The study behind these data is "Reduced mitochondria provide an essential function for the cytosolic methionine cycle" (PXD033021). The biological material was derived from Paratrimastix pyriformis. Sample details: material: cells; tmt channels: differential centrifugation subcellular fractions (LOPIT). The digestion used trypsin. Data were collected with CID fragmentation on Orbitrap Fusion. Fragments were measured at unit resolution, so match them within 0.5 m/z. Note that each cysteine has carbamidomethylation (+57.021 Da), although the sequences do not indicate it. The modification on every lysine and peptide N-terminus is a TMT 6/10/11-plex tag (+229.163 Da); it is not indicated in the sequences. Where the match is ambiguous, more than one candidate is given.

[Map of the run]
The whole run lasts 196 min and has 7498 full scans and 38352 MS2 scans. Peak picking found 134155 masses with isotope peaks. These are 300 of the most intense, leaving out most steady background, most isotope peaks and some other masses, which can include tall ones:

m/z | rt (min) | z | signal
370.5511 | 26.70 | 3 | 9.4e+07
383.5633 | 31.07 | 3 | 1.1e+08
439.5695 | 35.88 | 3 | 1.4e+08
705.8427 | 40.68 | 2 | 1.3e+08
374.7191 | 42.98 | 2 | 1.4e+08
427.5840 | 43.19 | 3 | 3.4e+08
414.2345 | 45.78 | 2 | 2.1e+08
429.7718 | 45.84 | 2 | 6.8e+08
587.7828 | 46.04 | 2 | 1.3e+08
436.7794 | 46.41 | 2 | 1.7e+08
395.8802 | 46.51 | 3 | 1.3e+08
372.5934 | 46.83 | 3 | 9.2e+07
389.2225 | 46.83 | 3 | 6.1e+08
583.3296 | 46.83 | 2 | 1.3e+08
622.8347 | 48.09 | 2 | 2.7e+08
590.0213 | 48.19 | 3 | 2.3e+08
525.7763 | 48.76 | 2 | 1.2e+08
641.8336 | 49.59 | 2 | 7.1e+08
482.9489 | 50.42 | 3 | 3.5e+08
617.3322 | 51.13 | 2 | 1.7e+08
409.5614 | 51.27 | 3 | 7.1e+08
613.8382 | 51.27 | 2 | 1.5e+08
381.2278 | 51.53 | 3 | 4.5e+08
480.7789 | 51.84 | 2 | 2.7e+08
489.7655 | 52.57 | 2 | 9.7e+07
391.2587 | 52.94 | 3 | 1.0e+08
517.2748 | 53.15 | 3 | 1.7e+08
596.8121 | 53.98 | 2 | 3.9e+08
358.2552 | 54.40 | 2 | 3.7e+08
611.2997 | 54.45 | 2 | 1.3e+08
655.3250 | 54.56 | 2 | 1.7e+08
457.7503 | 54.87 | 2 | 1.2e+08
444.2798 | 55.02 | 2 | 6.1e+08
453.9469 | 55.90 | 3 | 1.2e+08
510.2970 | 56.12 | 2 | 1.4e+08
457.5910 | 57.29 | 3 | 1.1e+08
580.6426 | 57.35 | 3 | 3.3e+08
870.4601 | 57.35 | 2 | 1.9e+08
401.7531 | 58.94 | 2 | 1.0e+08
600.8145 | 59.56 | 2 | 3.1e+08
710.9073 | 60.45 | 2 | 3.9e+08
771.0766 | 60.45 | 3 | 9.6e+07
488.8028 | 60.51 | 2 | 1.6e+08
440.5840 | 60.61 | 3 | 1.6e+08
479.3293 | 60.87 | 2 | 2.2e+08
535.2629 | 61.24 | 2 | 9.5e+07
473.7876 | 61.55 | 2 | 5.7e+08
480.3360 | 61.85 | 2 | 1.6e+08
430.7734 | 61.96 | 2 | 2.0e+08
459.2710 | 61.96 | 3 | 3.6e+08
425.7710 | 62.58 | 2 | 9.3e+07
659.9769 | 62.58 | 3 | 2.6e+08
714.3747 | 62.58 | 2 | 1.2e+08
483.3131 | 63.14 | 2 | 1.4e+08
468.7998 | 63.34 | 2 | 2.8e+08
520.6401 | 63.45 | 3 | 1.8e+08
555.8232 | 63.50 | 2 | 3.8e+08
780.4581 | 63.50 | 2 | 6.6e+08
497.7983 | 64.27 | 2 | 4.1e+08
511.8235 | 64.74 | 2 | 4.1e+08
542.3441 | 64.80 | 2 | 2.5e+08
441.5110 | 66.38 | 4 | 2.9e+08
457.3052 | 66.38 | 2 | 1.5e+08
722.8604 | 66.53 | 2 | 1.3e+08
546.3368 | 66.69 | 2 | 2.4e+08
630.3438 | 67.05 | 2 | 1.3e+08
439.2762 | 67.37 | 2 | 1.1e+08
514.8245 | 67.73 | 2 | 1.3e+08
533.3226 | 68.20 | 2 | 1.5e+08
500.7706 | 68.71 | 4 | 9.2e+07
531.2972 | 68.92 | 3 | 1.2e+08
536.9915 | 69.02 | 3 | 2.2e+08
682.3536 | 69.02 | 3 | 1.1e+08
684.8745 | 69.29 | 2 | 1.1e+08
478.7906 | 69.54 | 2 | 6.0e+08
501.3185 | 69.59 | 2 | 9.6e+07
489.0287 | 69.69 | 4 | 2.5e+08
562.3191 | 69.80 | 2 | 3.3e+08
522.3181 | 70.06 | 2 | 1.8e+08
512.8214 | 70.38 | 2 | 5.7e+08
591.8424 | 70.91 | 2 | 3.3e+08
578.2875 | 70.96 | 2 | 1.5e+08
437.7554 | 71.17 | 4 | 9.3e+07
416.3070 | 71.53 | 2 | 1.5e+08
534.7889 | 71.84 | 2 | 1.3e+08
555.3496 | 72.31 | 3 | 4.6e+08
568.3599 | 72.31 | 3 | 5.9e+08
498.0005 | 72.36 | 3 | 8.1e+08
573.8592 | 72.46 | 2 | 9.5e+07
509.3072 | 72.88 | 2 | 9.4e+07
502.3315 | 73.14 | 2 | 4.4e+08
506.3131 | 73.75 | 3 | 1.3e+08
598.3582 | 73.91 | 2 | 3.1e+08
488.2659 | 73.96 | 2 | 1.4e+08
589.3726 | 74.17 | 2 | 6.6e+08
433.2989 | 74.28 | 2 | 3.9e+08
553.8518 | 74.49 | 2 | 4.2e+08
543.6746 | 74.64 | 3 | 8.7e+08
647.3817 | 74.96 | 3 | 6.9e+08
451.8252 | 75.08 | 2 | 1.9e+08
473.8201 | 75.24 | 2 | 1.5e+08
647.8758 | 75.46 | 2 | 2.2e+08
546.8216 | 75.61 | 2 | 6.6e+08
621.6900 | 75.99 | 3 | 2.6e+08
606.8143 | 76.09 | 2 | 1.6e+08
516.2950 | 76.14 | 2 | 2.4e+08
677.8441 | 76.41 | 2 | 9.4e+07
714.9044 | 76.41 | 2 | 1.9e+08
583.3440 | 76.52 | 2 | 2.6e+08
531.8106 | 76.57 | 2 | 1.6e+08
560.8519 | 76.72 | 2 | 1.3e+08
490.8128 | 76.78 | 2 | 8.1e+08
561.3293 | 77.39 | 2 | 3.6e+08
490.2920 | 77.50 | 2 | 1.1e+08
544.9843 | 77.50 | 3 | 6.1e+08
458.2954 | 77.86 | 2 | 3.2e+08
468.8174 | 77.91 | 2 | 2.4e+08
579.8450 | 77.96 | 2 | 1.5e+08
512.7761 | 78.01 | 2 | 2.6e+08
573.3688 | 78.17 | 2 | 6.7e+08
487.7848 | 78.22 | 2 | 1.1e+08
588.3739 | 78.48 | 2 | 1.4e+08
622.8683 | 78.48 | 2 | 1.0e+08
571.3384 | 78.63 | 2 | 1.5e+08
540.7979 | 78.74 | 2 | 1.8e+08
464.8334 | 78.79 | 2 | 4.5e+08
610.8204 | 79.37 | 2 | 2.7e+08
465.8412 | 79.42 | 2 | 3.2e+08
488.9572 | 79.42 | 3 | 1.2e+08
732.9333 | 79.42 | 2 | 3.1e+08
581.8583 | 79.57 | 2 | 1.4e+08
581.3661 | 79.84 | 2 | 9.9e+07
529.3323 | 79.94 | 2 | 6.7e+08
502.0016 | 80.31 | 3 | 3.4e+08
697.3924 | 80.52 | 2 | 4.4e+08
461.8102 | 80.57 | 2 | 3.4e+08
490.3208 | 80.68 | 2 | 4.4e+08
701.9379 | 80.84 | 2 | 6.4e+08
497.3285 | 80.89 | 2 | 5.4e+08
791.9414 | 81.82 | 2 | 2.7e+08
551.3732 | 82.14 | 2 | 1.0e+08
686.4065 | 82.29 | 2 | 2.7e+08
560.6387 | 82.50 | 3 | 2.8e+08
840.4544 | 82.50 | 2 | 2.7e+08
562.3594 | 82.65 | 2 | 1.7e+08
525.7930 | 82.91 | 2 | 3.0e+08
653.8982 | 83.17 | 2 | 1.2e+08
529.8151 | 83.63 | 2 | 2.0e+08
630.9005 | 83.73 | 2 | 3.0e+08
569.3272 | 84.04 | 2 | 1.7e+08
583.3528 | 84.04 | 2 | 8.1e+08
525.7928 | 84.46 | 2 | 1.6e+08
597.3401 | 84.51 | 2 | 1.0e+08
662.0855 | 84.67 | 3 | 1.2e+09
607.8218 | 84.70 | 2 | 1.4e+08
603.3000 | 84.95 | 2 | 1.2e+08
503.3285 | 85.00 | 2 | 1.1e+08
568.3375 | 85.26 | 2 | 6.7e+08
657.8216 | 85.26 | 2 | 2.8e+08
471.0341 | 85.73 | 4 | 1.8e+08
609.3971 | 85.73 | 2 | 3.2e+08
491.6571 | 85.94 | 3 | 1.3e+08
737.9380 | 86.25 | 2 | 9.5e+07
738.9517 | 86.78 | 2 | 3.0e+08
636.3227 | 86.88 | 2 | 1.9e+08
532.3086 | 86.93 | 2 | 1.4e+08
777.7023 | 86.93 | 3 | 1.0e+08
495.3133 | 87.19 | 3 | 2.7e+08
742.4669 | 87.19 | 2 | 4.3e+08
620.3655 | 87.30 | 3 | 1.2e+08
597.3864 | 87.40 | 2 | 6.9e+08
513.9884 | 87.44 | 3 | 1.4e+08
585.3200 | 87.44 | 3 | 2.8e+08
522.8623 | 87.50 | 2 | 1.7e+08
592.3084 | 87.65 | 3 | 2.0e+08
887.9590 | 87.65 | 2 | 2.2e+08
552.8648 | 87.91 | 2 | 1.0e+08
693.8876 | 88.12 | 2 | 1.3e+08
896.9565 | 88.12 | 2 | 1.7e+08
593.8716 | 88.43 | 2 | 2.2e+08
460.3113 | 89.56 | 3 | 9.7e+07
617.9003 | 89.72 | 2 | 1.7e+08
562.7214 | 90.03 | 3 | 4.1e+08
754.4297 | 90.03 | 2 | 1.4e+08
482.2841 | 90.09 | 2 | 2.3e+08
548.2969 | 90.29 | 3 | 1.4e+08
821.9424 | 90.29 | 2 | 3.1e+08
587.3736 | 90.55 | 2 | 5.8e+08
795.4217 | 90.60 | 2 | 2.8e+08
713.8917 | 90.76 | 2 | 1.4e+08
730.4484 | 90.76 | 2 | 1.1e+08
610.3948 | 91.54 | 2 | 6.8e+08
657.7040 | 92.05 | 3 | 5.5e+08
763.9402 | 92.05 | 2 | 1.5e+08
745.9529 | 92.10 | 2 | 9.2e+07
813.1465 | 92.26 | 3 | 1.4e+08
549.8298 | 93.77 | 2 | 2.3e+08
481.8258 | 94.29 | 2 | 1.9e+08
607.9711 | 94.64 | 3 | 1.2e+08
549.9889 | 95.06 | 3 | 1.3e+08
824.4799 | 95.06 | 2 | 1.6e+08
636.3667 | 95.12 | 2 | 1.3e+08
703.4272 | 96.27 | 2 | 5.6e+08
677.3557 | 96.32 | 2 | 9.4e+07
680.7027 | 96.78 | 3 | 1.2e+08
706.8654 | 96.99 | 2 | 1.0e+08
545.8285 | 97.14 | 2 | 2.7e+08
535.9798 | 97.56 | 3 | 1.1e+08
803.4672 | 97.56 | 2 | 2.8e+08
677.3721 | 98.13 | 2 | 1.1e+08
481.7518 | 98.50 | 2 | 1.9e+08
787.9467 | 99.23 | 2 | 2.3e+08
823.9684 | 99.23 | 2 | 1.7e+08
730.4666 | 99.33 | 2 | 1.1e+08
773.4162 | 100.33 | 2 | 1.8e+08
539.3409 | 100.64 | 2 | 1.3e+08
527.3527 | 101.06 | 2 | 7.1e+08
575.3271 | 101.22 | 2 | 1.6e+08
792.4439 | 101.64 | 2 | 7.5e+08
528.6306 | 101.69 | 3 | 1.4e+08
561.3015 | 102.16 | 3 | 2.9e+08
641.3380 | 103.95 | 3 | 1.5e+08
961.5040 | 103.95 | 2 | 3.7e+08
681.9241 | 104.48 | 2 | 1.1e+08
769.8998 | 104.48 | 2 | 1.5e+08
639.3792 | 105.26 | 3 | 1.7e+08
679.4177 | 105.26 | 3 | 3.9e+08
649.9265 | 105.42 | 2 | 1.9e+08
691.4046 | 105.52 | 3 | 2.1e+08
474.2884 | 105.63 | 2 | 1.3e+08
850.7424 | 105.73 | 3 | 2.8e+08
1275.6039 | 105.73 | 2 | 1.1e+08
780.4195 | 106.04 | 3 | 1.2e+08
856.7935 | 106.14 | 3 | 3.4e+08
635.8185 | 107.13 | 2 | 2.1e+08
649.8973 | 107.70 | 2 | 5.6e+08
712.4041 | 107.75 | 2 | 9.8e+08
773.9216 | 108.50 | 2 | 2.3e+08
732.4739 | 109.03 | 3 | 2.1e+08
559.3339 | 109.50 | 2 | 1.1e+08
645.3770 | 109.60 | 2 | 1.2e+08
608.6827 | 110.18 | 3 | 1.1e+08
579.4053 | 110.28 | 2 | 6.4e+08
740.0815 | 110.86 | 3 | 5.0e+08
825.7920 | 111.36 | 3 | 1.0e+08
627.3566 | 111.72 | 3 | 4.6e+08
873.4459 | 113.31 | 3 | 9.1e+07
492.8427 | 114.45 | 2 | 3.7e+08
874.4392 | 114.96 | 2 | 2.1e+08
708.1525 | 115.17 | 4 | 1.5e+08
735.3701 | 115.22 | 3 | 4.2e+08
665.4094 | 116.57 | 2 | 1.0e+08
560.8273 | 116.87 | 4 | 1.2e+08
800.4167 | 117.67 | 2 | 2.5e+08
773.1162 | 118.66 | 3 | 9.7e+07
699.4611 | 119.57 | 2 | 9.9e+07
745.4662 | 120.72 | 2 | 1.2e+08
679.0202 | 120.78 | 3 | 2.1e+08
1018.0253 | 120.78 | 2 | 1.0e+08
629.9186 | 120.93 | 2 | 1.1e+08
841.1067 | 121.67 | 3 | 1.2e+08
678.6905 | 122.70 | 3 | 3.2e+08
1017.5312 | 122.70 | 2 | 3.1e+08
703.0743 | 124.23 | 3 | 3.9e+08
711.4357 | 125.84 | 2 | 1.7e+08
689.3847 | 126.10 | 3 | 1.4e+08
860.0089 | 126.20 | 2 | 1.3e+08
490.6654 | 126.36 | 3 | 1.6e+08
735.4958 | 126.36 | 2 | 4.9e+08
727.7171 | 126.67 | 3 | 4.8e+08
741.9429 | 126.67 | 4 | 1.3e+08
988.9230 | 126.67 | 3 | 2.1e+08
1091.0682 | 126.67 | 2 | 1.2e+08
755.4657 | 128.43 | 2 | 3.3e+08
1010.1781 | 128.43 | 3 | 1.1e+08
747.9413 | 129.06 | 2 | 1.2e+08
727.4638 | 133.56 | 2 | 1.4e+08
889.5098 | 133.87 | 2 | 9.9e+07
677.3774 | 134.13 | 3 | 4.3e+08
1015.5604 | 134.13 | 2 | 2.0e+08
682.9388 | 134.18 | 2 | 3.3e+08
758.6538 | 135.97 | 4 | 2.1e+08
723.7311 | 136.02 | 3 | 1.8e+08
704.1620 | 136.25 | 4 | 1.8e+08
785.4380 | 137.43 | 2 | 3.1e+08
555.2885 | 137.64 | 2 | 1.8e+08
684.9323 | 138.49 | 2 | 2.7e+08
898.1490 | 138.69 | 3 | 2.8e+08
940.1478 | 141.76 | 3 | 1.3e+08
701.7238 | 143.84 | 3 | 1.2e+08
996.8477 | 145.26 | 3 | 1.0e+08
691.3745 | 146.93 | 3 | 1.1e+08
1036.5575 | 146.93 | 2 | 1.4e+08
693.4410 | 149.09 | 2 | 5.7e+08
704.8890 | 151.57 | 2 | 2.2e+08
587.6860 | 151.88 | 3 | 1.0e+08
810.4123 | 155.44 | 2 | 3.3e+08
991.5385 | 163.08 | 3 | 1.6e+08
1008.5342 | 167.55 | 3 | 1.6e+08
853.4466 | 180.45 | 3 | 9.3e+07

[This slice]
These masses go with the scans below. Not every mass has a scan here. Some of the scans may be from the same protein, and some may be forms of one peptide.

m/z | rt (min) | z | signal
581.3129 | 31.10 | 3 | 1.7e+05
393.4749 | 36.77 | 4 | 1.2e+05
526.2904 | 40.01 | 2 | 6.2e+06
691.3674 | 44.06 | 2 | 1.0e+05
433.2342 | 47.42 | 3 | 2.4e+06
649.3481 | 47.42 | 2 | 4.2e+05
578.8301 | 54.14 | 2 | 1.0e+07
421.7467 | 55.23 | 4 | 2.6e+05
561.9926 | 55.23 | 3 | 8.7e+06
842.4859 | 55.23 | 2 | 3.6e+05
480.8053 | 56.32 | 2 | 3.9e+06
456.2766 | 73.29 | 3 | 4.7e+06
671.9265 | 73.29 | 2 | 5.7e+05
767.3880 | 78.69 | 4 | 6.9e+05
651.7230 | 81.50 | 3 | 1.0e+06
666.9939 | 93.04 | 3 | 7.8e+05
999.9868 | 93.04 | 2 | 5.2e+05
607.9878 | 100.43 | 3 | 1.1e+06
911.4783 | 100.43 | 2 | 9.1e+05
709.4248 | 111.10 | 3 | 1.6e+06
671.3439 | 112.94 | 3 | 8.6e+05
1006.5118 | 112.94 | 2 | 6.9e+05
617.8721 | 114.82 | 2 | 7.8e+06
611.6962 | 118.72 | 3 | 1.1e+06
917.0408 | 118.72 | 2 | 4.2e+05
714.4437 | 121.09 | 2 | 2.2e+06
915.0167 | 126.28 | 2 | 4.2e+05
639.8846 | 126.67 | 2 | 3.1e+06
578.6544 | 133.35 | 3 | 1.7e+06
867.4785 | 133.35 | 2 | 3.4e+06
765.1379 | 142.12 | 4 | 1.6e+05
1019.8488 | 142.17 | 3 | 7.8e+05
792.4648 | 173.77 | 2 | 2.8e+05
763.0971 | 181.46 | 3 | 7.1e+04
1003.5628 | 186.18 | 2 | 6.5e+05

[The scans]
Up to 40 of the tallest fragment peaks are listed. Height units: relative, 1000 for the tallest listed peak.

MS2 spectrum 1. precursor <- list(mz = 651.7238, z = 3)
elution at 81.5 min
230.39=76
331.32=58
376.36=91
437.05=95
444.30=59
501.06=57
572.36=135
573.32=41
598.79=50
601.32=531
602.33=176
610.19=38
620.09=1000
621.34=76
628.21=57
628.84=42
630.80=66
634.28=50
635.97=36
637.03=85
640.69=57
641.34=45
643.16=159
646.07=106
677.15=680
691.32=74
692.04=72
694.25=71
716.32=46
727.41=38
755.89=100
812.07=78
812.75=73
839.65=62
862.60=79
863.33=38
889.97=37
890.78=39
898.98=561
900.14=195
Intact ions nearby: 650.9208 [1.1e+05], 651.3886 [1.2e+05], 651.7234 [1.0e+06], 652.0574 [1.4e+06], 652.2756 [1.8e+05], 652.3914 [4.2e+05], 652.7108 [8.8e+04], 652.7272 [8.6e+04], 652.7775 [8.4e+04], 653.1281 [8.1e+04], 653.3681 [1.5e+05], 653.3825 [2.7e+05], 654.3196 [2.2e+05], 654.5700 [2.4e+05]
Ion assignments: 677.15 = b11++, 601.32 = y3, 602.33 = y3 M+1, 643.16 = y9++, 572.36 = b4, 646.07 = prec-H2O+++, 755.89 = y12++, 437.05 = y5++, 376.36 = y1, 812.07 = y13++, 839.65 = b7, 444.30 = b2, 331.32 = b1, 573.32 = b4 M+1
Proposed peptide: TLGAPGIIERDPQK
Match probability: 0.99
Source protein: Sel1 repeat family protein (PAPYR_2191, A0ABQ8UR09)

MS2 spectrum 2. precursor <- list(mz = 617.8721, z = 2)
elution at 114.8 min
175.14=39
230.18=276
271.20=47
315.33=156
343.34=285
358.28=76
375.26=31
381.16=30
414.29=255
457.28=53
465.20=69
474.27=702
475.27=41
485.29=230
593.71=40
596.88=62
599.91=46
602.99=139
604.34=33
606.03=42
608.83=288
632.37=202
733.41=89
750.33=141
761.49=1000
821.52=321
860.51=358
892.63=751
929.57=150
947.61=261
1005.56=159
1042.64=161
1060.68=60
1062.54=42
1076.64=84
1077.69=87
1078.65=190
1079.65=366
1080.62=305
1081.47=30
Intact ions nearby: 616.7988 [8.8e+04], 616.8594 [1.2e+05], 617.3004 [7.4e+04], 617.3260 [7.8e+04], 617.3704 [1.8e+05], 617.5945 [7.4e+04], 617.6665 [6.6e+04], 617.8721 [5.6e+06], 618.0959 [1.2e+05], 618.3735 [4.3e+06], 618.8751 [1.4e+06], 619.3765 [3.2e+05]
Ion assignments: 761.49 = b5, 892.63 = y8, 474.27 = y4, 860.51 = b6, 821.52 = y7, 608.83 = prec-H2O++, 343.34 = b1, 947.61 = b7, 414.29 = b2, 485.29 = b3, 632.37 = b4, 1042.64 = b8-H2O, 315.33 = a1, 929.57 = b7-H2O, 750.33 = y6, 733.41 = y6-NH3 or a5, 358.28 = y3-NH3, 1060.68 = b8, 271.20 = y2-NH3, 475.27 = y4 M+1, 175.14 = y1, 604.34 = a4, 375.26 = y3
Proposed peptide: LAAFEVSLR
Match probability: 0.99
Source protein: N-terminal acetyltransferase A complex auxiliary subunit NAA15 (PAPYR_9584, A0ABQ8UAQ7)

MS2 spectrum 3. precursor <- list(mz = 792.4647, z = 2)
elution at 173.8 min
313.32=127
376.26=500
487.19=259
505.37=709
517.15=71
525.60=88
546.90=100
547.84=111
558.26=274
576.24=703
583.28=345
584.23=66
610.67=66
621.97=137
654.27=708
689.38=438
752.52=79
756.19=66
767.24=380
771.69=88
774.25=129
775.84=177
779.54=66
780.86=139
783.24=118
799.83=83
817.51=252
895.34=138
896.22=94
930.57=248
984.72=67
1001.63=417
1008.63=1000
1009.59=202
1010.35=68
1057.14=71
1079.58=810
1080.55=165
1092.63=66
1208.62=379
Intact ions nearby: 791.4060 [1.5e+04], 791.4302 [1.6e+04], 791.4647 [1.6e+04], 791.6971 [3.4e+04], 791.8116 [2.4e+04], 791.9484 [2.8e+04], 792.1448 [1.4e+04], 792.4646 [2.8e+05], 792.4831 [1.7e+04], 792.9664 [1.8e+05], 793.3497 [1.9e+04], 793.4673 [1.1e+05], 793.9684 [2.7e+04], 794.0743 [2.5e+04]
Ion assignments: no ion series assigned
Proposed peptide: unassigned

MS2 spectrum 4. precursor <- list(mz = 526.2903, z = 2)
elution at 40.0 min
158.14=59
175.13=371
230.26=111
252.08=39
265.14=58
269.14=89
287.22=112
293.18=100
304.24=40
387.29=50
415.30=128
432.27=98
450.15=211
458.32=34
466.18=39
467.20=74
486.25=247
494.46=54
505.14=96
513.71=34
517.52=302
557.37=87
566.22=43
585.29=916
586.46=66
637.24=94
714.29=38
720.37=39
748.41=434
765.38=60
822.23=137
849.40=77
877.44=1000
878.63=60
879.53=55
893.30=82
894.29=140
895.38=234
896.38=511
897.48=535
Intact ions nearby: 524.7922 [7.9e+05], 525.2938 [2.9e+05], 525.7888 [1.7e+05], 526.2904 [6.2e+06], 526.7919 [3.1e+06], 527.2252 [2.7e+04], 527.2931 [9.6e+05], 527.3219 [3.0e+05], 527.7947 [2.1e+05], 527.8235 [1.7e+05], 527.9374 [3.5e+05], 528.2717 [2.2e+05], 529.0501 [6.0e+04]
Ion assignments: 877.44 = b6, 585.29 = b4, 748.41 = b5, 175.13 = y1, 517.52 = prec-H2O++, 486.25 = b3, 450.15 = y3-NH3, 415.30 = b2, 287.22 = b1, 637.24 = y5, 557.37 = a4, 849.40 = a6, 467.20 = y3, 586.46 = b4 M+1, 765.38 = y6, 878.63 = b6 M+1, 158.14 = y1-NH3, 387.29 = a2, 566.22 = y4, 304.24 = y2, 720.37 = a5, 458.32 = a3
Proposed peptide: GQAVYER
Match probability: 0.99
Source protein: N-terminal acetyltransferase A complex auxiliary subunit NAA15 (PAPYR_9584, A0ABQ8UAQ7)

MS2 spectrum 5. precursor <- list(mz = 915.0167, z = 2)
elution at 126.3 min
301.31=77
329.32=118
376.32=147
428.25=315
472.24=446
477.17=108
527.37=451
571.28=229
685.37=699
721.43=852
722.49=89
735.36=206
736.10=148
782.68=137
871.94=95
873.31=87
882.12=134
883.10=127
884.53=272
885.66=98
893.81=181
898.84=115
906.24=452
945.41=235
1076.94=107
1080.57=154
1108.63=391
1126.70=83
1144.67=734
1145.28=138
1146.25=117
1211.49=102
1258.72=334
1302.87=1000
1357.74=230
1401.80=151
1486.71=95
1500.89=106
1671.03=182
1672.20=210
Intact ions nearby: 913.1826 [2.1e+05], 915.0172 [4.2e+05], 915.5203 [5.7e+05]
Ion assignments: 721.43 = y4, 1144.67 = y7, 685.37 = b4, 906.24 = prec-H2O++, 472.24 = b2, 1108.63 = b7, 1258.72 = y8, 884.53 = y5, 945.41 = b6, 1357.74 = y9, 571.28 = b3, 1080.57 = a7, 376.32 = y1, 477.17 = y2, 885.66 = y5 M+1, 1486.71 = y10, 722.49 = y4 M+1, 1126.70 = y7-H2O
Proposed peptide: LEVNPYYPFTK
Match probability: 0.99
Source protein: DUF304 domain-containing protein (PAPYR_8251, A0ABQ8UFP2)

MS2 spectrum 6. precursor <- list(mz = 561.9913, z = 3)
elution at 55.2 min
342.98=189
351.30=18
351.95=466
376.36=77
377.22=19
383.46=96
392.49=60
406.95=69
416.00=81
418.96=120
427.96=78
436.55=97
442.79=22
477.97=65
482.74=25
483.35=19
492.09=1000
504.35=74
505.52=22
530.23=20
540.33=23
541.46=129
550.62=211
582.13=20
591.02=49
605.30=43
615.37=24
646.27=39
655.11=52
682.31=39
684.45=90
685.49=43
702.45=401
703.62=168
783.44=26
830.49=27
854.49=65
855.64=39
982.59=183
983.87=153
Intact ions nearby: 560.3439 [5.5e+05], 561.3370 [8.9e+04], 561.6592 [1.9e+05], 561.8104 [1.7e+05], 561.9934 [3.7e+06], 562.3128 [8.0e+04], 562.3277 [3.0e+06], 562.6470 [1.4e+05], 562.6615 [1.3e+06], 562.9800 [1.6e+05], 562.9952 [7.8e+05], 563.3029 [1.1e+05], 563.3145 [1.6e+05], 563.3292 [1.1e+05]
Ion assignments: 492.09 = b7++, 351.95 = y4++, 702.45 = y4, 982.59 = b7, 703.62 = y4 M+1, 418.96 = b6-H2O++, 383.46 = b5-H2O++, 684.45 = y4-H2O, 416.00 = y5++, 427.96 = b6++, 376.36 = y1, 504.35 = y2, 854.49 = b6, 392.49 = b5++, 655.11 = b10++, 591.02 = b9++, 605.30 = y3, 682.31 = b4, 855.64 = b6 M+1, 830.49 = y5, 783.44 = b5, 482.74 = b7-H2O++, 540.33 = b8++, 505.52 = y2 M+1, 377.22 = y1 M+1
Proposed peptide: HALMTAQPTQK
Match probability: 0.99
Source protein: N-terminal acetyltransferase A complex auxiliary subunit NAA15 (PAPYR_9584, A0ABQ8UAQ7)

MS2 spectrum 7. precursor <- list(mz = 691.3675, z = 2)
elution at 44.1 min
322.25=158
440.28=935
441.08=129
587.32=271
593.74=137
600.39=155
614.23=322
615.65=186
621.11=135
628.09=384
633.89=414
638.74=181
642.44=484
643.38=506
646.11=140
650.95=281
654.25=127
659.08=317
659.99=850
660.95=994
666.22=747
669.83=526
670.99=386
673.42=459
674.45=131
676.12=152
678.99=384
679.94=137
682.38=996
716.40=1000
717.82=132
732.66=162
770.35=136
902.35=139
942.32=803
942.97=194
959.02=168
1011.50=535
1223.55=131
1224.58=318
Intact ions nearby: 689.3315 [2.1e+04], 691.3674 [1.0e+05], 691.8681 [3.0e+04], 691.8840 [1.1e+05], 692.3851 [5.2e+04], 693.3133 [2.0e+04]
Ion assignments: 716.40 = b6, 682.38 = prec-H2O++, 440.28 = y4, 942.32 = b8, 666.22 = y6, 587.32 = b5, 441.08 = y4 M+1
Proposed peptide: GTGAAEPEPAPR
Match probability: 0.35
Source protein: Jupiter microtubule associated homolog 1b (PAPYR_2852, A0ABQ8UPA5), if the peptide is right

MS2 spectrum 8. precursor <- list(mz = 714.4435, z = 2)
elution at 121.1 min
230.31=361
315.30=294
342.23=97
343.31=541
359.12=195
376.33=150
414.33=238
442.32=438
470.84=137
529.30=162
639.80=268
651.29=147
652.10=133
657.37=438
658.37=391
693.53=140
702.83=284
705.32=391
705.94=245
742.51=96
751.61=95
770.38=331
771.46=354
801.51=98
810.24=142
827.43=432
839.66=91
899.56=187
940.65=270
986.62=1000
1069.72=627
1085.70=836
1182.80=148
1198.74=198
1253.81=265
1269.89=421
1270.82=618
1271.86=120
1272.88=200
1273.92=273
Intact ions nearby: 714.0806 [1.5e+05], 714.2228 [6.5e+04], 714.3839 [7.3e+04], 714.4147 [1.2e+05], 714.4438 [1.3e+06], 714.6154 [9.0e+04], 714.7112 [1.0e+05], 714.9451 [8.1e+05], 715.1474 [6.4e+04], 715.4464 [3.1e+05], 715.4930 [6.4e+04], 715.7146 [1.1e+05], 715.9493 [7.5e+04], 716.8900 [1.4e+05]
Ion assignments: 986.62 = y9, 1085.70 = y10, 1069.72 = b8, 343.31 = b1, 657.37 = b4, 442.32 = b2, 827.43 = b6, 658.37 = y6, 705.32 = prec-H2O++, 771.46 = y7, 770.38 = b5, 315.30 = a1, 940.65 = b7, 1253.81 = b10, 414.33 = a2, 359.12 = y3, 899.56 = y8, 529.30 = b3, 1182.80 = b9, 342.23 = y3-NH3, 742.51 = a5
Proposed peptide: LVSQLGLELAR
Match probability: 0.99
Source protein: Penicillin acylase 2 (PAPYR_10525, A0ABQ8UCX8)

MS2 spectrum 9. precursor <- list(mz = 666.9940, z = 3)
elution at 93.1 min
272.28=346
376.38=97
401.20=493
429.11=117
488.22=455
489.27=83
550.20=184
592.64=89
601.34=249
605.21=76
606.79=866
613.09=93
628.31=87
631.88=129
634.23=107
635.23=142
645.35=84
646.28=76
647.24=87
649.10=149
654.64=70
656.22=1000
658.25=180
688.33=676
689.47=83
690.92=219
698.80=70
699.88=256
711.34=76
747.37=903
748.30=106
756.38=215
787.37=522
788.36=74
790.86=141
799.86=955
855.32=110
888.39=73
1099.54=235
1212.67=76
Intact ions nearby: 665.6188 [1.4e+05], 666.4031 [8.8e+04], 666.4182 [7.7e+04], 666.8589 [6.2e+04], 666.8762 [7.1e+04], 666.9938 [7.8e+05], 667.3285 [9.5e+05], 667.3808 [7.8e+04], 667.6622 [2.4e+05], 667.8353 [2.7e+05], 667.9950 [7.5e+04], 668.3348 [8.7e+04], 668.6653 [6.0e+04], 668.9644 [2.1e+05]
Ion assignments: 656.22 = b10++, 799.86 = b13++, 747.37 = b12-H2O++, 606.79 = b9++, 688.33 = y6, 787.37 = y7, 401.20 = y3, 488.22 = y4, 272.28 = y2, 699.88 = b11++, 601.34 = y5, 1099.54 = b8, 690.92 = b11-H2O++, 756.38 = b12++, 550.20 = b8++, 790.86 = b13-H2O++, 855.32 = b14-H2O++, 647.24 = b10-H2O++, 489.27 = y4 M+1, 689.47 = y6 M+1, 711.34 = b4, 1212.67 = b9, 788.36 = y7 M+1
Proposed peptide: YSCASEDGIVSISEPR
Match probability: 0.99
Source protein: Ribosomal RNA processing protein 36 (PAPYR_2687, A0ABQ8UNV0)

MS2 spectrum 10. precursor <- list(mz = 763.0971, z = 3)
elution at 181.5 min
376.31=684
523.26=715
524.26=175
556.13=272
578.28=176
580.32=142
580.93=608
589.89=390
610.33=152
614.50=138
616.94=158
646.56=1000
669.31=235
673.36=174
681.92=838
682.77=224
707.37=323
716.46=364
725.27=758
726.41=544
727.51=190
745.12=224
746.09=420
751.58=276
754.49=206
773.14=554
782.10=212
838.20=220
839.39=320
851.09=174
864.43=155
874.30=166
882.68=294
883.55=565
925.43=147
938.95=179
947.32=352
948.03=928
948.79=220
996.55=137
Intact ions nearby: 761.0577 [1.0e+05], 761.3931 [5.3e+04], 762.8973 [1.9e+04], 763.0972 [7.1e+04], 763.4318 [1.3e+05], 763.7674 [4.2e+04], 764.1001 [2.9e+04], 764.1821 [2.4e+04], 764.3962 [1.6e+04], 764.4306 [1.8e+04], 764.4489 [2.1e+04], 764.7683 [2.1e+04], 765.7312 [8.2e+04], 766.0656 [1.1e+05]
Ion assignments: 646.56 = b10++, 681.92 = b11++, 725.27 = y4, 523.26 = y2, 376.31 = y1, 580.93 = b9-H2O++, 773.14 = b13-H2O++, 589.89 = b9++, 716.46 = b12-H2O++, 839.39 = b14++, 838.20 = y5, 782.10 = b13++, 524.26 = y2 M+1, 864.43 = b5, 610.33 = y3, 925.43 = y6, 996.55 = y7
Proposed peptide: FSTWIGGSILASLDSFK
Match probability: 0.99
Source protein: Actin-related protein arp1 (PAPYR_6619, A0ABQ8UKH8)

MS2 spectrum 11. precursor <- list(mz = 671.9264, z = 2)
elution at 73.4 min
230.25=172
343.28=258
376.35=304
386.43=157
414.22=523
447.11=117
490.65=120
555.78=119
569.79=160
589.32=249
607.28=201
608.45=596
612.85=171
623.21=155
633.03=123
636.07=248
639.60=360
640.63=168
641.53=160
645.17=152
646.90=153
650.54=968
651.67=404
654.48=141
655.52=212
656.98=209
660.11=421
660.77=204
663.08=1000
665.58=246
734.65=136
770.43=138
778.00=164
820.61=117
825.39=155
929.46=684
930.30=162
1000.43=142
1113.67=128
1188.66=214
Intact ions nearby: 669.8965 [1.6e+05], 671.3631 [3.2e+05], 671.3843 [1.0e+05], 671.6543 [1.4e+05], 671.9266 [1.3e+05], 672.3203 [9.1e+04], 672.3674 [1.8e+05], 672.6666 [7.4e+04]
Ion assignments: 663.08 = prec-H2O++, 929.46 = y8, 414.22 = b2, 660.11 = y5, 376.35 = y1, 343.28 = b1, 589.32 = y4, 930.30 = y8 M+1, 386.43 = a2, 825.39 = b7, 1000.43 = y9, 447.11 = y2
Proposed peptide: LAPTAAAAAK
Match probability: 0.95
Source protein: Sel1 repeat family protein (PAPYR_2191, A0ABQ8UR09)

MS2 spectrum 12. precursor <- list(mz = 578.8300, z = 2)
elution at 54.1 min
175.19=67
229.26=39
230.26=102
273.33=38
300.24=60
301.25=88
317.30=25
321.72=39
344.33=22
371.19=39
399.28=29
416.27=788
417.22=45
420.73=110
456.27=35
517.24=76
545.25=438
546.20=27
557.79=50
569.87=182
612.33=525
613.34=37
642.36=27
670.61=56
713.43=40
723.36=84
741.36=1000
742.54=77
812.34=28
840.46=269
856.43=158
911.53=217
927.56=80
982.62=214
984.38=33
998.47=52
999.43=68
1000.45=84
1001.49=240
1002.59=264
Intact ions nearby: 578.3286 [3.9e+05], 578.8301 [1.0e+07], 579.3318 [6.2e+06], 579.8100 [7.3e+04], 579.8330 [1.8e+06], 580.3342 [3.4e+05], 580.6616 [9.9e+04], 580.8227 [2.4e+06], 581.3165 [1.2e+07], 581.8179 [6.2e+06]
Ion assignments: 741.36 = y7 or b5, 416.27 = y4 or b2, 612.33 = y6, 545.25 = b3, 840.46 = b6, 911.53 = b7, 982.62 = b8, 569.87 = prec-H2O++, 856.43 = y8, 301.25 = b1, 723.36 = b5-H2O, 517.24 = a3, 175.19 = y1, 300.24 = y3-NH3, 713.43 = a5, 371.19 = y7++, 273.33 = a1, 613.34 = y6 M+1, 399.28 = y4-NH3, 546.20 = b3 M+1, 642.36 = b4, 317.30 = y3
Proposed peptide: ADEPVVAAR
Match probability: 0.99
Source protein: N-terminal acetyltransferase A complex auxiliary subunit NAA15 (PAPYR_9584, A0ABQ8UAQ7)

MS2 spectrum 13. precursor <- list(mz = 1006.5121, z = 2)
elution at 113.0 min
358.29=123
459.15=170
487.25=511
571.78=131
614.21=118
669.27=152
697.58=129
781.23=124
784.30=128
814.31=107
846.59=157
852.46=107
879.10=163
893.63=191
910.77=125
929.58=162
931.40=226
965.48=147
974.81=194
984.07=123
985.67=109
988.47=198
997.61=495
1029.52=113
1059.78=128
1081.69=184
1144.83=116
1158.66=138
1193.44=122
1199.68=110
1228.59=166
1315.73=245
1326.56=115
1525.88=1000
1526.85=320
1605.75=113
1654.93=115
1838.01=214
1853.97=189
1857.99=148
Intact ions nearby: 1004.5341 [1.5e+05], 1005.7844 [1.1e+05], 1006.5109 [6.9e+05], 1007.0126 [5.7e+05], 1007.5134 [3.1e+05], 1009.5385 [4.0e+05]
Ion assignments: 1525.88 = y13, 487.25 = b3, 997.61 = prec-H2O++, 1526.85 = y13 M+1, 1315.73 = y11, 931.40 = b7, 1838.01 = b15, 1081.69 = y9, 1228.59 = y10, 697.58 = b5, 784.30 = b6, 1059.78 = b8, 781.23 = y6, 358.29 = b2, 1654.93 = y14, 1605.75 = b13, 852.46 = y7
Proposed peptide: GAEPLSFQTACLTMTR
Match probability: 0.99
Source protein: Ribosomal RNA processing protein 36 (PAPYR_2687, A0ABQ8UNV0)

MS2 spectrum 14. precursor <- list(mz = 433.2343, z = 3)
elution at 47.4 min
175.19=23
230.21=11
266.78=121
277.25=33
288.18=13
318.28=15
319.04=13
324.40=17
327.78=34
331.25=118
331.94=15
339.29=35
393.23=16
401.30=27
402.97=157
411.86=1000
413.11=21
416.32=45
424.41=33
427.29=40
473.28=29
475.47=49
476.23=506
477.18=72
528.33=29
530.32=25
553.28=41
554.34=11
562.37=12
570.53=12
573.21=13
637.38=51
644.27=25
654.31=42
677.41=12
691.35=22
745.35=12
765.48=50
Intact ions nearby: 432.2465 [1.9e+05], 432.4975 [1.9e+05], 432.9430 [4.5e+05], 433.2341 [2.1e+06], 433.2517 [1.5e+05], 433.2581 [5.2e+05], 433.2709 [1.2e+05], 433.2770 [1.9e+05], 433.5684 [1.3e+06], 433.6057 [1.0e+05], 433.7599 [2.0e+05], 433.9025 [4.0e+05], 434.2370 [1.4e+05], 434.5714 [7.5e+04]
Ion assignments: 411.86 = y7++, 476.23 = b2, 402.97 = y7-H2O++, 477.18 = b2 M+1, 416.32 = y3, 654.31 = y5, 553.28 = y4, 327.78 = y5++, 277.25 = y4++, 644.27 = b4, 175.19 = y1, 745.35 = b5, 554.34 = y4 M+1
Proposed peptide: MDPATHQLR
Match probability: 0.99
Source protein: Penicillin acylase 2 (PAPYR_10525, A0ABQ8UCX8)

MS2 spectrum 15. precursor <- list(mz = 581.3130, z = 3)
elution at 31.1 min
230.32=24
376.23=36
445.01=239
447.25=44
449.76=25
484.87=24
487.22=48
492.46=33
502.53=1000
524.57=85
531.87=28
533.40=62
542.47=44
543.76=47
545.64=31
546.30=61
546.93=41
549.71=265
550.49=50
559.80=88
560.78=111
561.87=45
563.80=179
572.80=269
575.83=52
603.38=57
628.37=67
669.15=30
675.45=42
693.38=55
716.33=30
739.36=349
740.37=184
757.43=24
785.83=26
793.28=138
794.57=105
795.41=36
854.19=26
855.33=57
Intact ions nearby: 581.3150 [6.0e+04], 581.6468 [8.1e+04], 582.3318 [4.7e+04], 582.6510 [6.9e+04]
Ion assignments: 502.53 = y6++, 739.36 = b4, 445.01 = y5++, 740.37 = b4 M+1, 559.80 = y7++, 628.37 = y8++, 376.23 = y1
Proposed peptide: QEHDDRVQEK
Match probability: 0.70
Source protein: Ribosomal RNA processing protein 36 (PAPYR_2687, A0ABQ8UNV0), if the peptide is right

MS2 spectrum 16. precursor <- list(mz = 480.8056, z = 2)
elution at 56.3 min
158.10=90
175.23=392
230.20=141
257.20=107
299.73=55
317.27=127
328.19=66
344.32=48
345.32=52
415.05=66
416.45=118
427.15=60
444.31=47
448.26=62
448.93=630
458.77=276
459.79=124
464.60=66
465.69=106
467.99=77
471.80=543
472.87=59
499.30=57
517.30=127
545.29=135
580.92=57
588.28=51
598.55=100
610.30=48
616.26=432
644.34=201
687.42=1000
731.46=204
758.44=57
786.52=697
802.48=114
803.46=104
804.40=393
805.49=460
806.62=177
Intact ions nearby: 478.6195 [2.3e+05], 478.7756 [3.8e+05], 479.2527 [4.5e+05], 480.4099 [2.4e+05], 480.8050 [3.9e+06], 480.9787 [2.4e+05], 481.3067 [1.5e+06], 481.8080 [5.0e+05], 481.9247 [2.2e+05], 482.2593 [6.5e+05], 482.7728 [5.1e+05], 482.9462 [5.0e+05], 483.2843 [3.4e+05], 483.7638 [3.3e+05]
Ion assignments: 687.42 = b5, 786.52 = b6, 471.80 = prec-H2O++, 616.26 = b4, 175.23 = y1, 644.34 = y6, 545.29 = y5, 517.30 = b3, 317.27 = b1, 416.45 = b2, 257.20 = y2-NH3, 598.55 = b4-H2O, 158.10 = y1-NH3, 328.19 = y3-NH3, 427.15 = y4-NH3, 758.44 = a6, 499.30 = b3-H2O, 345.32 = y3, 444.31 = y4
Proposed peptide: SVTVAVR
Match probability: 0.99
Source protein: COP9 signalosome complex subunit 3 (PAPYR_5380, A0ABQ8ULM5)

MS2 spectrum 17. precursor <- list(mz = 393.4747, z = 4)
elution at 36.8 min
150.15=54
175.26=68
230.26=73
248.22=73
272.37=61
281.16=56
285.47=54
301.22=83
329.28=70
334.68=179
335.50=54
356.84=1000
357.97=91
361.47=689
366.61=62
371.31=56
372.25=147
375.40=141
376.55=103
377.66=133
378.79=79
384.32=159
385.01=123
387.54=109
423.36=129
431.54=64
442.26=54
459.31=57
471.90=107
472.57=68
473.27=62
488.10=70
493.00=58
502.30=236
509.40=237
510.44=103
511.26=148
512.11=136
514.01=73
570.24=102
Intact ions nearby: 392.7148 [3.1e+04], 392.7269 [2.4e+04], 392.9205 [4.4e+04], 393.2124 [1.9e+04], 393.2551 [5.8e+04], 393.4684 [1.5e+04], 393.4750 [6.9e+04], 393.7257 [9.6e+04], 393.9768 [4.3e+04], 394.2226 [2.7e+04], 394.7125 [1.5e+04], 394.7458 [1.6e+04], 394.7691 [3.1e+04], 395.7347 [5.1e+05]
Ion assignments: no ion series assigned
Proposed peptide: no reliable match

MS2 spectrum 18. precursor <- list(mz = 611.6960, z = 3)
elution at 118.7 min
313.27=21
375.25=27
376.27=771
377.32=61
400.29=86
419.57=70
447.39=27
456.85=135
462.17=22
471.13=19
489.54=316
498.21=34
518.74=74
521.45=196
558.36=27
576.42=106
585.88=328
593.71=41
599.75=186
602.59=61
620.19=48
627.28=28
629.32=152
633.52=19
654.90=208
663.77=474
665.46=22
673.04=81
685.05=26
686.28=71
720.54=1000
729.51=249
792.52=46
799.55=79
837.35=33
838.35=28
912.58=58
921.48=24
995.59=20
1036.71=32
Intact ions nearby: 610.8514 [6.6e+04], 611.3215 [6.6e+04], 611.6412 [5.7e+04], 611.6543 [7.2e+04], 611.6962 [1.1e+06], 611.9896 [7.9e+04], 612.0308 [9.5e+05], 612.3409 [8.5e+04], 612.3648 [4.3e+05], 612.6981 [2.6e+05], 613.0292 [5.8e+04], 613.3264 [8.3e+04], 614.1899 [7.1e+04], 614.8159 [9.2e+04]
Ion assignments: 720.54 = b13-H2O++, 376.27 = y1, 663.77 = b12-H2O++, 585.88 = b10++, 489.54 = y2, 729.51 = b13++, 521.45 = b9++, 629.32 = b11++, 456.85 = b8++, 576.42 = y3, 400.29 = b7++, 673.04 = b12++, 799.55 = b7, 377.32 = y1 M+1, 912.58 = b8, 792.52 = y5, 558.36 = y3-H2O, 921.48 = y6
Proposed peptide: TAAAAALLEESSLK
Match probability: 0.99
Source protein: N-terminal acetyltransferase A complex auxiliary subunit NAA15 (PAPYR_9584, A0ABQ8UAQ7)

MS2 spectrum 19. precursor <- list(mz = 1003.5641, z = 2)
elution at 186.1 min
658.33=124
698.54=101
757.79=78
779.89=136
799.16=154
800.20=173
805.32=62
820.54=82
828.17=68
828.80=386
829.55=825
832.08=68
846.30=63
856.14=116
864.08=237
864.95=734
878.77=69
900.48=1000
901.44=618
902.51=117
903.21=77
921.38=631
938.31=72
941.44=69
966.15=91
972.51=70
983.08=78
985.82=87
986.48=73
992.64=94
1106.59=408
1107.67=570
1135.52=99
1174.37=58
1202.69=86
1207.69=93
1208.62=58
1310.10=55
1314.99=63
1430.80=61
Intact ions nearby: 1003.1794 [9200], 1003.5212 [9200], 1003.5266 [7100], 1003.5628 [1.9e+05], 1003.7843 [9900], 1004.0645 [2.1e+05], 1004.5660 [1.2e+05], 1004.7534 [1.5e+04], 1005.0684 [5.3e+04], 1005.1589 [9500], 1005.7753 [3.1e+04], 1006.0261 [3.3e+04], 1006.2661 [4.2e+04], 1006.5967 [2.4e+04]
Ion assignments: 900.48 = b7, 901.44 = b7 M+1, 1106.59 = y10, 698.54 = b5, 992.64 = y9-NH3, 1207.69 = y11, 1314.99 = b11, 805.32 = y7, 1208.62 = y11 M+1
Proposed peptide: ALANVTTPGFLDQVALF
Match probability: 0.80
Source protein: COP9 signalosome complex subunit 3 (PAPYR_5380, A0ABQ8ULM5), if the peptide is right

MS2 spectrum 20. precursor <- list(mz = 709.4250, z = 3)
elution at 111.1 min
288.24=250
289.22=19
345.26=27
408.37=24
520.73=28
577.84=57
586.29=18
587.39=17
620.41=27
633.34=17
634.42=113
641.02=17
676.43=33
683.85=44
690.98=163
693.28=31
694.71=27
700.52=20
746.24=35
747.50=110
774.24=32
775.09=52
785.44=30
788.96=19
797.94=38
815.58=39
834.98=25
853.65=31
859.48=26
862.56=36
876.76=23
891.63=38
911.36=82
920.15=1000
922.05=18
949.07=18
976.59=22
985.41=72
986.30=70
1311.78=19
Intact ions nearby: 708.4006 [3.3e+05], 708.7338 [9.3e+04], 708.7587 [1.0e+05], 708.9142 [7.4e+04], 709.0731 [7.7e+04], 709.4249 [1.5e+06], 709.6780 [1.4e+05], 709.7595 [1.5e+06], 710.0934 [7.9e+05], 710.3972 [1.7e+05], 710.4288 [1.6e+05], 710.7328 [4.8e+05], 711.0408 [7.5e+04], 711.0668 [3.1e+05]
Ion assignments: 920.15 = b12++, 288.24 = y2, 690.98 = b8++, 634.42 = b7++, 747.50 = b9++, 911.36 = b12-H2O++, 577.84 = b6++, 815.58 = b3, 891.63 = y13++, 797.94 = b10++, 862.56 = b11++, 746.24 = y6, 853.65 = b11-H2O++, 345.26 = b1, 859.48 = y7, 834.98 = y12++, 408.37 = b3++, 976.59 = b13++, 1311.78 = y11, 633.34 = y5
Proposed peptide: DIKPQNLLLTEDLR
Match probability: 0.99
Source protein: Serine/threonine-protein kinase prpf4B (PAPYR_5078, A0ABQ8UIG8)

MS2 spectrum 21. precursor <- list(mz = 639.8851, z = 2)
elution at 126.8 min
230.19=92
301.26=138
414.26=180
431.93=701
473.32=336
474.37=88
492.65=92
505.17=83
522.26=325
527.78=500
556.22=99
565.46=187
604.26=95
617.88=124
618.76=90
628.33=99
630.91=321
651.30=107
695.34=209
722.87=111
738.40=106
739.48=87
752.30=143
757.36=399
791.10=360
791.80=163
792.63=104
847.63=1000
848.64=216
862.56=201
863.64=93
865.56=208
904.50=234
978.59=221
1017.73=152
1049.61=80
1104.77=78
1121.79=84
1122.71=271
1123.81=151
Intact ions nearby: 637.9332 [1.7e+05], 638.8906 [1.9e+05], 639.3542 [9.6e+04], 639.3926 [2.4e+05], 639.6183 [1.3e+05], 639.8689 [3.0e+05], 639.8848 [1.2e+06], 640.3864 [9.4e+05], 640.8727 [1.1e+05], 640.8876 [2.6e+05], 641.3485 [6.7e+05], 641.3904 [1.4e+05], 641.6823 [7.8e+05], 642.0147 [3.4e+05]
Ion assignments: 757.36 = b5, 522.26 = y4, 630.91 = prec-H2O++, 904.50 = b6, 978.59 = y8, 865.56 = y7, 414.26 = b2, 1017.73 = b7, 752.30 = y6, 301.26 = b1, 651.30 = y5, 628.33 = b4, 505.17 = y4-NH3, 1104.77 = b8
Proposed peptide: AIITEFLSR
Match probability: 0.99
Source protein: Serine/threonine-protein kinase prpf4B (PAPYR_5078, A0ABQ8UIG8)

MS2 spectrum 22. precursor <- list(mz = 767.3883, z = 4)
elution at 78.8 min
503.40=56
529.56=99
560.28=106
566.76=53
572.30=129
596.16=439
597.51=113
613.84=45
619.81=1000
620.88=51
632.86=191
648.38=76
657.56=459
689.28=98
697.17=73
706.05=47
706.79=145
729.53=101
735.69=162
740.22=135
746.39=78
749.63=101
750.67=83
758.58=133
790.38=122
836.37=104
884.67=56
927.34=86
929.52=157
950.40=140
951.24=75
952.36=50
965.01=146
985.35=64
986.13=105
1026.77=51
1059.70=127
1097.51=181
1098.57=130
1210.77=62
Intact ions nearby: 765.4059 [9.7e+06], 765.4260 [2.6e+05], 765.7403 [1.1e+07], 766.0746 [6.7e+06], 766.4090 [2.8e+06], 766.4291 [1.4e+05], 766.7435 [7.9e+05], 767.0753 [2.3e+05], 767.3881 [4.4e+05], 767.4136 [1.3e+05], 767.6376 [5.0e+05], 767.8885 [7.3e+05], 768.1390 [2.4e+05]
Ion assignments: 619.81 = b17+++, 657.56 = b18+++, 596.16 = b16+++, 632.86 = b11++, 1097.51 = y9, 950.40 = y8, 1098.57 = y9 M+1, 572.30 = b15+++, 790.38 = y7, 597.51 = b10++, 560.28 = y5, 529.56 = b14+++, 689.28 = y6, 927.34 = b25+++, 951.24 = y8 M+1, 985.35 = b18++, 503.40 = y4
Proposed peptide: REEAPAPAAAAPHSEAALFCTEGSQIR
Match probability: 0.99
Source protein: Jupiter microtubule associated homolog 1b (PAPYR_2852, A0ABQ8UPA5)

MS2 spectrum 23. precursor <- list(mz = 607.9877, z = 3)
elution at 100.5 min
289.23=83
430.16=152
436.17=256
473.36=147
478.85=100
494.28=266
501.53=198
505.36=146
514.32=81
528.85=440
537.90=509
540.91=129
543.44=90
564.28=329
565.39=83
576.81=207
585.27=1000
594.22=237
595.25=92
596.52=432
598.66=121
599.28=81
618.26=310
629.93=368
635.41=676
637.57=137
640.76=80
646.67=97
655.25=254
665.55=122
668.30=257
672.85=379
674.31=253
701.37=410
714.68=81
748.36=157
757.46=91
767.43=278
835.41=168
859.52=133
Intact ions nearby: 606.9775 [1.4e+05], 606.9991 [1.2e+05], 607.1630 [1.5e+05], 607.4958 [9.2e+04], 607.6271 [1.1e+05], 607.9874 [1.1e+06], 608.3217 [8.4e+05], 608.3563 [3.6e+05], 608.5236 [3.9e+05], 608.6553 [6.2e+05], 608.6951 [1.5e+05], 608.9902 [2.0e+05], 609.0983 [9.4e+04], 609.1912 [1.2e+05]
Ion assignments: 585.27 = b9-H2O++, 635.41 = y5, 537.90 = b8++, 528.85 = b8-H2O++, 629.93 = b10++, 564.28 = y4, 618.26 = y5-NH3, 767.43 = b12++, 494.28 = b7++, 436.17 = y3, 674.31 = b4, 594.22 = b9++, 835.41 = y7, 748.36 = y6, 430.16 = b2, 473.36 = y8-H2O++, 859.52 = b6, 543.44 = b3, 289.23 = y2, 565.39 = y4 M+1, 640.76 = y11++
Proposed peptide: AELMGQQSLAQFNR
Match probability: 0.99
Source protein: N-terminal acetyltransferase A complex auxiliary subunit NAA15 (PAPYR_9584, A0ABQ8UAQ7)

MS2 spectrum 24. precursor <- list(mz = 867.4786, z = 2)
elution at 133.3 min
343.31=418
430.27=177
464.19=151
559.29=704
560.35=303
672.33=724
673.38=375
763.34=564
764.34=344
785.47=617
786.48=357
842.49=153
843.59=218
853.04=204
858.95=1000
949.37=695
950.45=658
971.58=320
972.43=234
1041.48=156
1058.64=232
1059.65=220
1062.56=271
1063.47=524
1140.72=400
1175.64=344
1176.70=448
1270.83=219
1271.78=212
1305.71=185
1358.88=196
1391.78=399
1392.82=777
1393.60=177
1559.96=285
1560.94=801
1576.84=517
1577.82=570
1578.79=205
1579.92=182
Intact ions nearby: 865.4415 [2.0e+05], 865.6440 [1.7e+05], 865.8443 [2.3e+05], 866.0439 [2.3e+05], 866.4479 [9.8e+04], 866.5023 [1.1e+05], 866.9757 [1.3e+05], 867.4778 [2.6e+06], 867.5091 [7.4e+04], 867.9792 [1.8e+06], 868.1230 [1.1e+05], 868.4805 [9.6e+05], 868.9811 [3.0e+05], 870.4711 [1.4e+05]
Ion assignments: 672.33 = b4, 559.29 = b3, 949.37 = y9, 785.47 = b5, 763.34 = y7, 343.31 = b1, 1391.78 = y13, 673.38 = b4 M+1, 786.48 = b5 M+1, 764.34 = y7 M+1, 1175.64 = y11, 971.58 = b7, 560.35 = b3 M+1, 1559.96 = b13, 1062.56 = y10, 972.43 = b7 M+1, 1058.64 = b8, 1270.83 = b10, 1271.78 = b10 M+1, 430.27 = b2, 842.49 = b6, 464.19 = y4
Proposed peptide: LSELLGESVLSSDR
Match probability: 0.99
Source protein: Penicillin acylase 2 (PAPYR_10525, A0ABQ8UCX8)

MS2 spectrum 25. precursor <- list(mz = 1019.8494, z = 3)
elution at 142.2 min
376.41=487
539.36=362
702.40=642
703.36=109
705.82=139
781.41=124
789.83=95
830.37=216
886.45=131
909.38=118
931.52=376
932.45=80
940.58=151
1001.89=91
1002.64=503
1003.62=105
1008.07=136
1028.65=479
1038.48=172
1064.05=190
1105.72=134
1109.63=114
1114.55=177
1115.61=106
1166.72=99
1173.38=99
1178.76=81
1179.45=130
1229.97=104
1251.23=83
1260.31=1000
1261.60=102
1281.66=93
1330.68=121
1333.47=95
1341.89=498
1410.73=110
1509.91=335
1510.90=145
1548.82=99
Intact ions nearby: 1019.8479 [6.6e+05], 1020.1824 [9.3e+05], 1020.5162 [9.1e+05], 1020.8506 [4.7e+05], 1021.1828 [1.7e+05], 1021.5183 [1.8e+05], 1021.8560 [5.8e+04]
Ion assignments: 1260.31 = b21++, 702.40 = y3, 1002.64 = y6, 1341.89 = b22++, 376.41 = y1, 1028.65 = b17++, 931.52 = y5, 539.36 = y2, 1509.91 = b12, 830.37 = y4, 1064.05 = b18++, 1114.55 = b19++, 1038.48 = b7, 1510.90 = b12 M+1, 705.82 = b11++, 1105.72 = b19-H2O++, 781.41 = b4, 1330.68 = y9, 909.38 = b6, 1109.63 = b8, 1410.73 = b11, 703.36 = y3 M+1, 1003.62 = y6 M+1, 1166.72 = b9, 1548.82 = y11, 789.83 = b13-H2O++, 1281.66 = b10, 1178.76 = b20++, 932.45 = y5 M+1
Proposed peptide: FYQLGAEAGDEVSMTNIATQYYK
Match probability: 0.99
Source protein: Sel1 repeat family protein (PAPYR_2191, A0ABQ8UR09)

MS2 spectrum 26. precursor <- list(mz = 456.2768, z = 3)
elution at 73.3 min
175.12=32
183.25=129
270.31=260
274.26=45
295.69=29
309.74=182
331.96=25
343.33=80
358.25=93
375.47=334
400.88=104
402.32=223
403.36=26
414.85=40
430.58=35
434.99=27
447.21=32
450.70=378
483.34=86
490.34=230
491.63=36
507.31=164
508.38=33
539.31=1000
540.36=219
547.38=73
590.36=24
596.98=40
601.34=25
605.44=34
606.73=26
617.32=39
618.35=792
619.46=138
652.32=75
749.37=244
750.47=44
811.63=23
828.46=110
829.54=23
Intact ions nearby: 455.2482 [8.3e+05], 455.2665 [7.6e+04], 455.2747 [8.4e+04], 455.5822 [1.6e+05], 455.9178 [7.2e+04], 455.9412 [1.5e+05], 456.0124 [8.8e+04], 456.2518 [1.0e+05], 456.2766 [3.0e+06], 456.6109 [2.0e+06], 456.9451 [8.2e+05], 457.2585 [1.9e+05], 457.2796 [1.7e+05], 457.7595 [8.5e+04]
Ion assignments: 618.35 = y3 or b3, 375.47 = y4++ or b4++, 749.37 = y4 or b4, 490.34 = b2, 309.74 = y3++ or b3++, 358.25 = y1-H2O, 343.33 = b1, 590.36 = a3
Proposed peptide: LFQMELK
Match probability: 0.45
Source protein: Penicillin acylase 2 (PAPYR_10525, A0ABQ8UCX8), if the peptide is right

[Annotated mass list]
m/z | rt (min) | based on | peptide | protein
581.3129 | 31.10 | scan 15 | QEHDDRVQEK (uncertain) | Ribosomal RNA processing protein 36 (A0ABQ8UNV0), if the peptide is right
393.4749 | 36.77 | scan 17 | not assigned | -
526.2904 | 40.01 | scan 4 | GQAVYER | N-terminal acetyltransferase A complex auxiliary subunit NAA15 (A0ABQ8UAQ7)
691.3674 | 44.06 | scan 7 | GTGAAEPEPAPR (only a guess) | Jupiter microtubule associated homolog 1b (A0ABQ8UPA5), if the peptide is right
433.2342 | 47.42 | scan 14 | MDPATHQLR | Penicillin acylase 2 (A0ABQ8UCX8)
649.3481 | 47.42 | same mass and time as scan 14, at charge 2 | MDPATHQLR | Penicillin acylase 2 (A0ABQ8UCX8)
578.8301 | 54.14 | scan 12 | ADEPVVAAR | N-terminal acetyltransferase A complex auxiliary subunit NAA15 (A0ABQ8UAQ7)
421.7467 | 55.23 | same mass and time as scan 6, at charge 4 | HALMTAQPTQK | N-terminal acetyltransferase A complex auxiliary subunit NAA15 (A0ABQ8UAQ7)
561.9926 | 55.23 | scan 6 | HALMTAQPTQK | N-terminal acetyltransferase A complex auxiliary subunit NAA15 (A0ABQ8UAQ7)
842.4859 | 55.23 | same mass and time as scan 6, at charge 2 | HALMTAQPTQK | N-terminal acetyltransferase A complex auxiliary subunit NAA15 (A0ABQ8UAQ7)
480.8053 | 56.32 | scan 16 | SVTVAVR | COP9 signalosome complex subunit 3 (A0ABQ8ULM5)
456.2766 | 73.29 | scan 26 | LFQMELK (only a guess) | Penicillin acylase 2 (A0ABQ8UCX8), if the peptide is right
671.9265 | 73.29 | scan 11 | LAPTAAAAAK | Sel1 repeat family protein (A0ABQ8UR09)
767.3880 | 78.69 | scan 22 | REEAPAPAAAAPHSEAALFCTEGSQIR | Jupiter microtubule associated homolog 1b (A0ABQ8UPA5)
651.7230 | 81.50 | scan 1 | TLGAPGIIERDPQK | Sel1 repeat family protein (A0ABQ8UR09)
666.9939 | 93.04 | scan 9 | YSCASEDGIVSISEPR | Ribosomal RNA processing protein 36 (A0ABQ8UNV0)
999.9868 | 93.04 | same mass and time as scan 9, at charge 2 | YSCASEDGIVSISEPR | Ribosomal RNA processing protein 36 (A0ABQ8UNV0)
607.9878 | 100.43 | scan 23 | AELMGQQSLAQFNR | N-terminal acetyltransferase A complex auxiliary subunit NAA15 (A0ABQ8UAQ7)
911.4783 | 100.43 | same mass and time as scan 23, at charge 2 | AELMGQQSLAQFNR | N-terminal acetyltransferase A complex auxiliary subunit NAA15 (A0ABQ8UAQ7)
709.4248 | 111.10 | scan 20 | DIKPQNLLLTEDLR | Serine/threonine-protein kinase prpf4B (A0ABQ8UIG8)
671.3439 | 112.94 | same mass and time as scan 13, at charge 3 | GAEPLSFQTACLTMTR | Ribosomal RNA processing protein 36 (A0ABQ8UNV0)
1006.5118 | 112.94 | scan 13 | GAEPLSFQTACLTMTR | Ribosomal RNA processing protein 36 (A0ABQ8UNV0)
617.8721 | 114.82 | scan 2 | LAAFEVSLR | N-terminal acetyltransferase A complex auxiliary subunit NAA15 (A0ABQ8UAQ7)
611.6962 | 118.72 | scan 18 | TAAAAALLEESSLK | N-terminal acetyltransferase A complex auxiliary subunit NAA15 (A0ABQ8UAQ7)
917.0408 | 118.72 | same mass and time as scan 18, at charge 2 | TAAAAALLEESSLK | N-terminal acetyltransferase A complex auxiliary subunit NAA15 (A0ABQ8UAQ7)
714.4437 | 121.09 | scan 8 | LVSQLGLELAR | Penicillin acylase 2 (A0ABQ8UCX8)
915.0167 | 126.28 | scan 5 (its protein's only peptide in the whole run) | LEVNPYYPFTK | DUF304 domain-containing protein (A0ABQ8UFP2) (rests on one peptide)
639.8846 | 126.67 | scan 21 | AIITEFLSR | Serine/threonine-protein kinase prpf4B (A0ABQ8UIG8)
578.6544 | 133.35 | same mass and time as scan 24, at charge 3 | LSELLGESVLSSDR | Penicillin acylase 2 (A0ABQ8UCX8)
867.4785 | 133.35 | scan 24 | LSELLGESVLSSDR | Penicillin acylase 2 (A0ABQ8UCX8)
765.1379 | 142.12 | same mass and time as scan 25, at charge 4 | FYQLGAEAGDEVSMTNIATQYYK | Sel1 repeat family protein (A0ABQ8UR09)
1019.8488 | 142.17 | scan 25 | FYQLGAEAGDEVSMTNIATQYYK | Sel1 repeat family protein (A0ABQ8UR09)
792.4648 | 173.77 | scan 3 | not assigned | -
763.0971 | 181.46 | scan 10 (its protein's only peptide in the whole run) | FSTWIGGSILASLDSFK | Actin-related protein arp1 (A0ABQ8UKH8) (rests on one peptide)
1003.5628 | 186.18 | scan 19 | ALANVTTPGFLDQVALF (uncertain) | COP9 signalosome complex subunit 3 (A0ABQ8ULM5), if the peptide is right

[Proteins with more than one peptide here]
- Scans 1, 11 and 25: 3 peptides of Sel1 repeat family protein (PAPYR_2191, A0ABQ8UR09). These scans cover residues 134-156, 381-394 and 419-428 of its 429 residues.
- Scans 2, 4, 6, 12, 18 and 23: 6 peptides of N-terminal acetyltransferase A complex auxiliary subunit NAA15 (PAPYR_9584, A0ABQ8UAQ7). These scans cover residues 142-152, 472-480, 692-705, 746-754, 809-822 and 956-962 of its 982 residues.
- Scans 8, 14 and 24: 3 peptides of Penicillin acylase 2 (PAPYR_10525, A0ABQ8UCX8). These scans cover residues 81-94, 181-191 and 310-318 of its 1042 residues. Scan 26 may belong here too.
- Scans 9 and 13: 2 peptides of Ribosomal RNA processing protein 36 (PAPYR_2687, A0ABQ8UNV0). These scans cover residues 787-802 and 862-877 of its 1132 residues. Scan 15 may belong here too.
- Scans 20 and 21: 2 peptides of Serine/threonine-protein kinase prpf4B (PAPYR_5078, A0ABQ8UIG8). These scans cover residues 84-92 and 136-149 of its 1315 residues.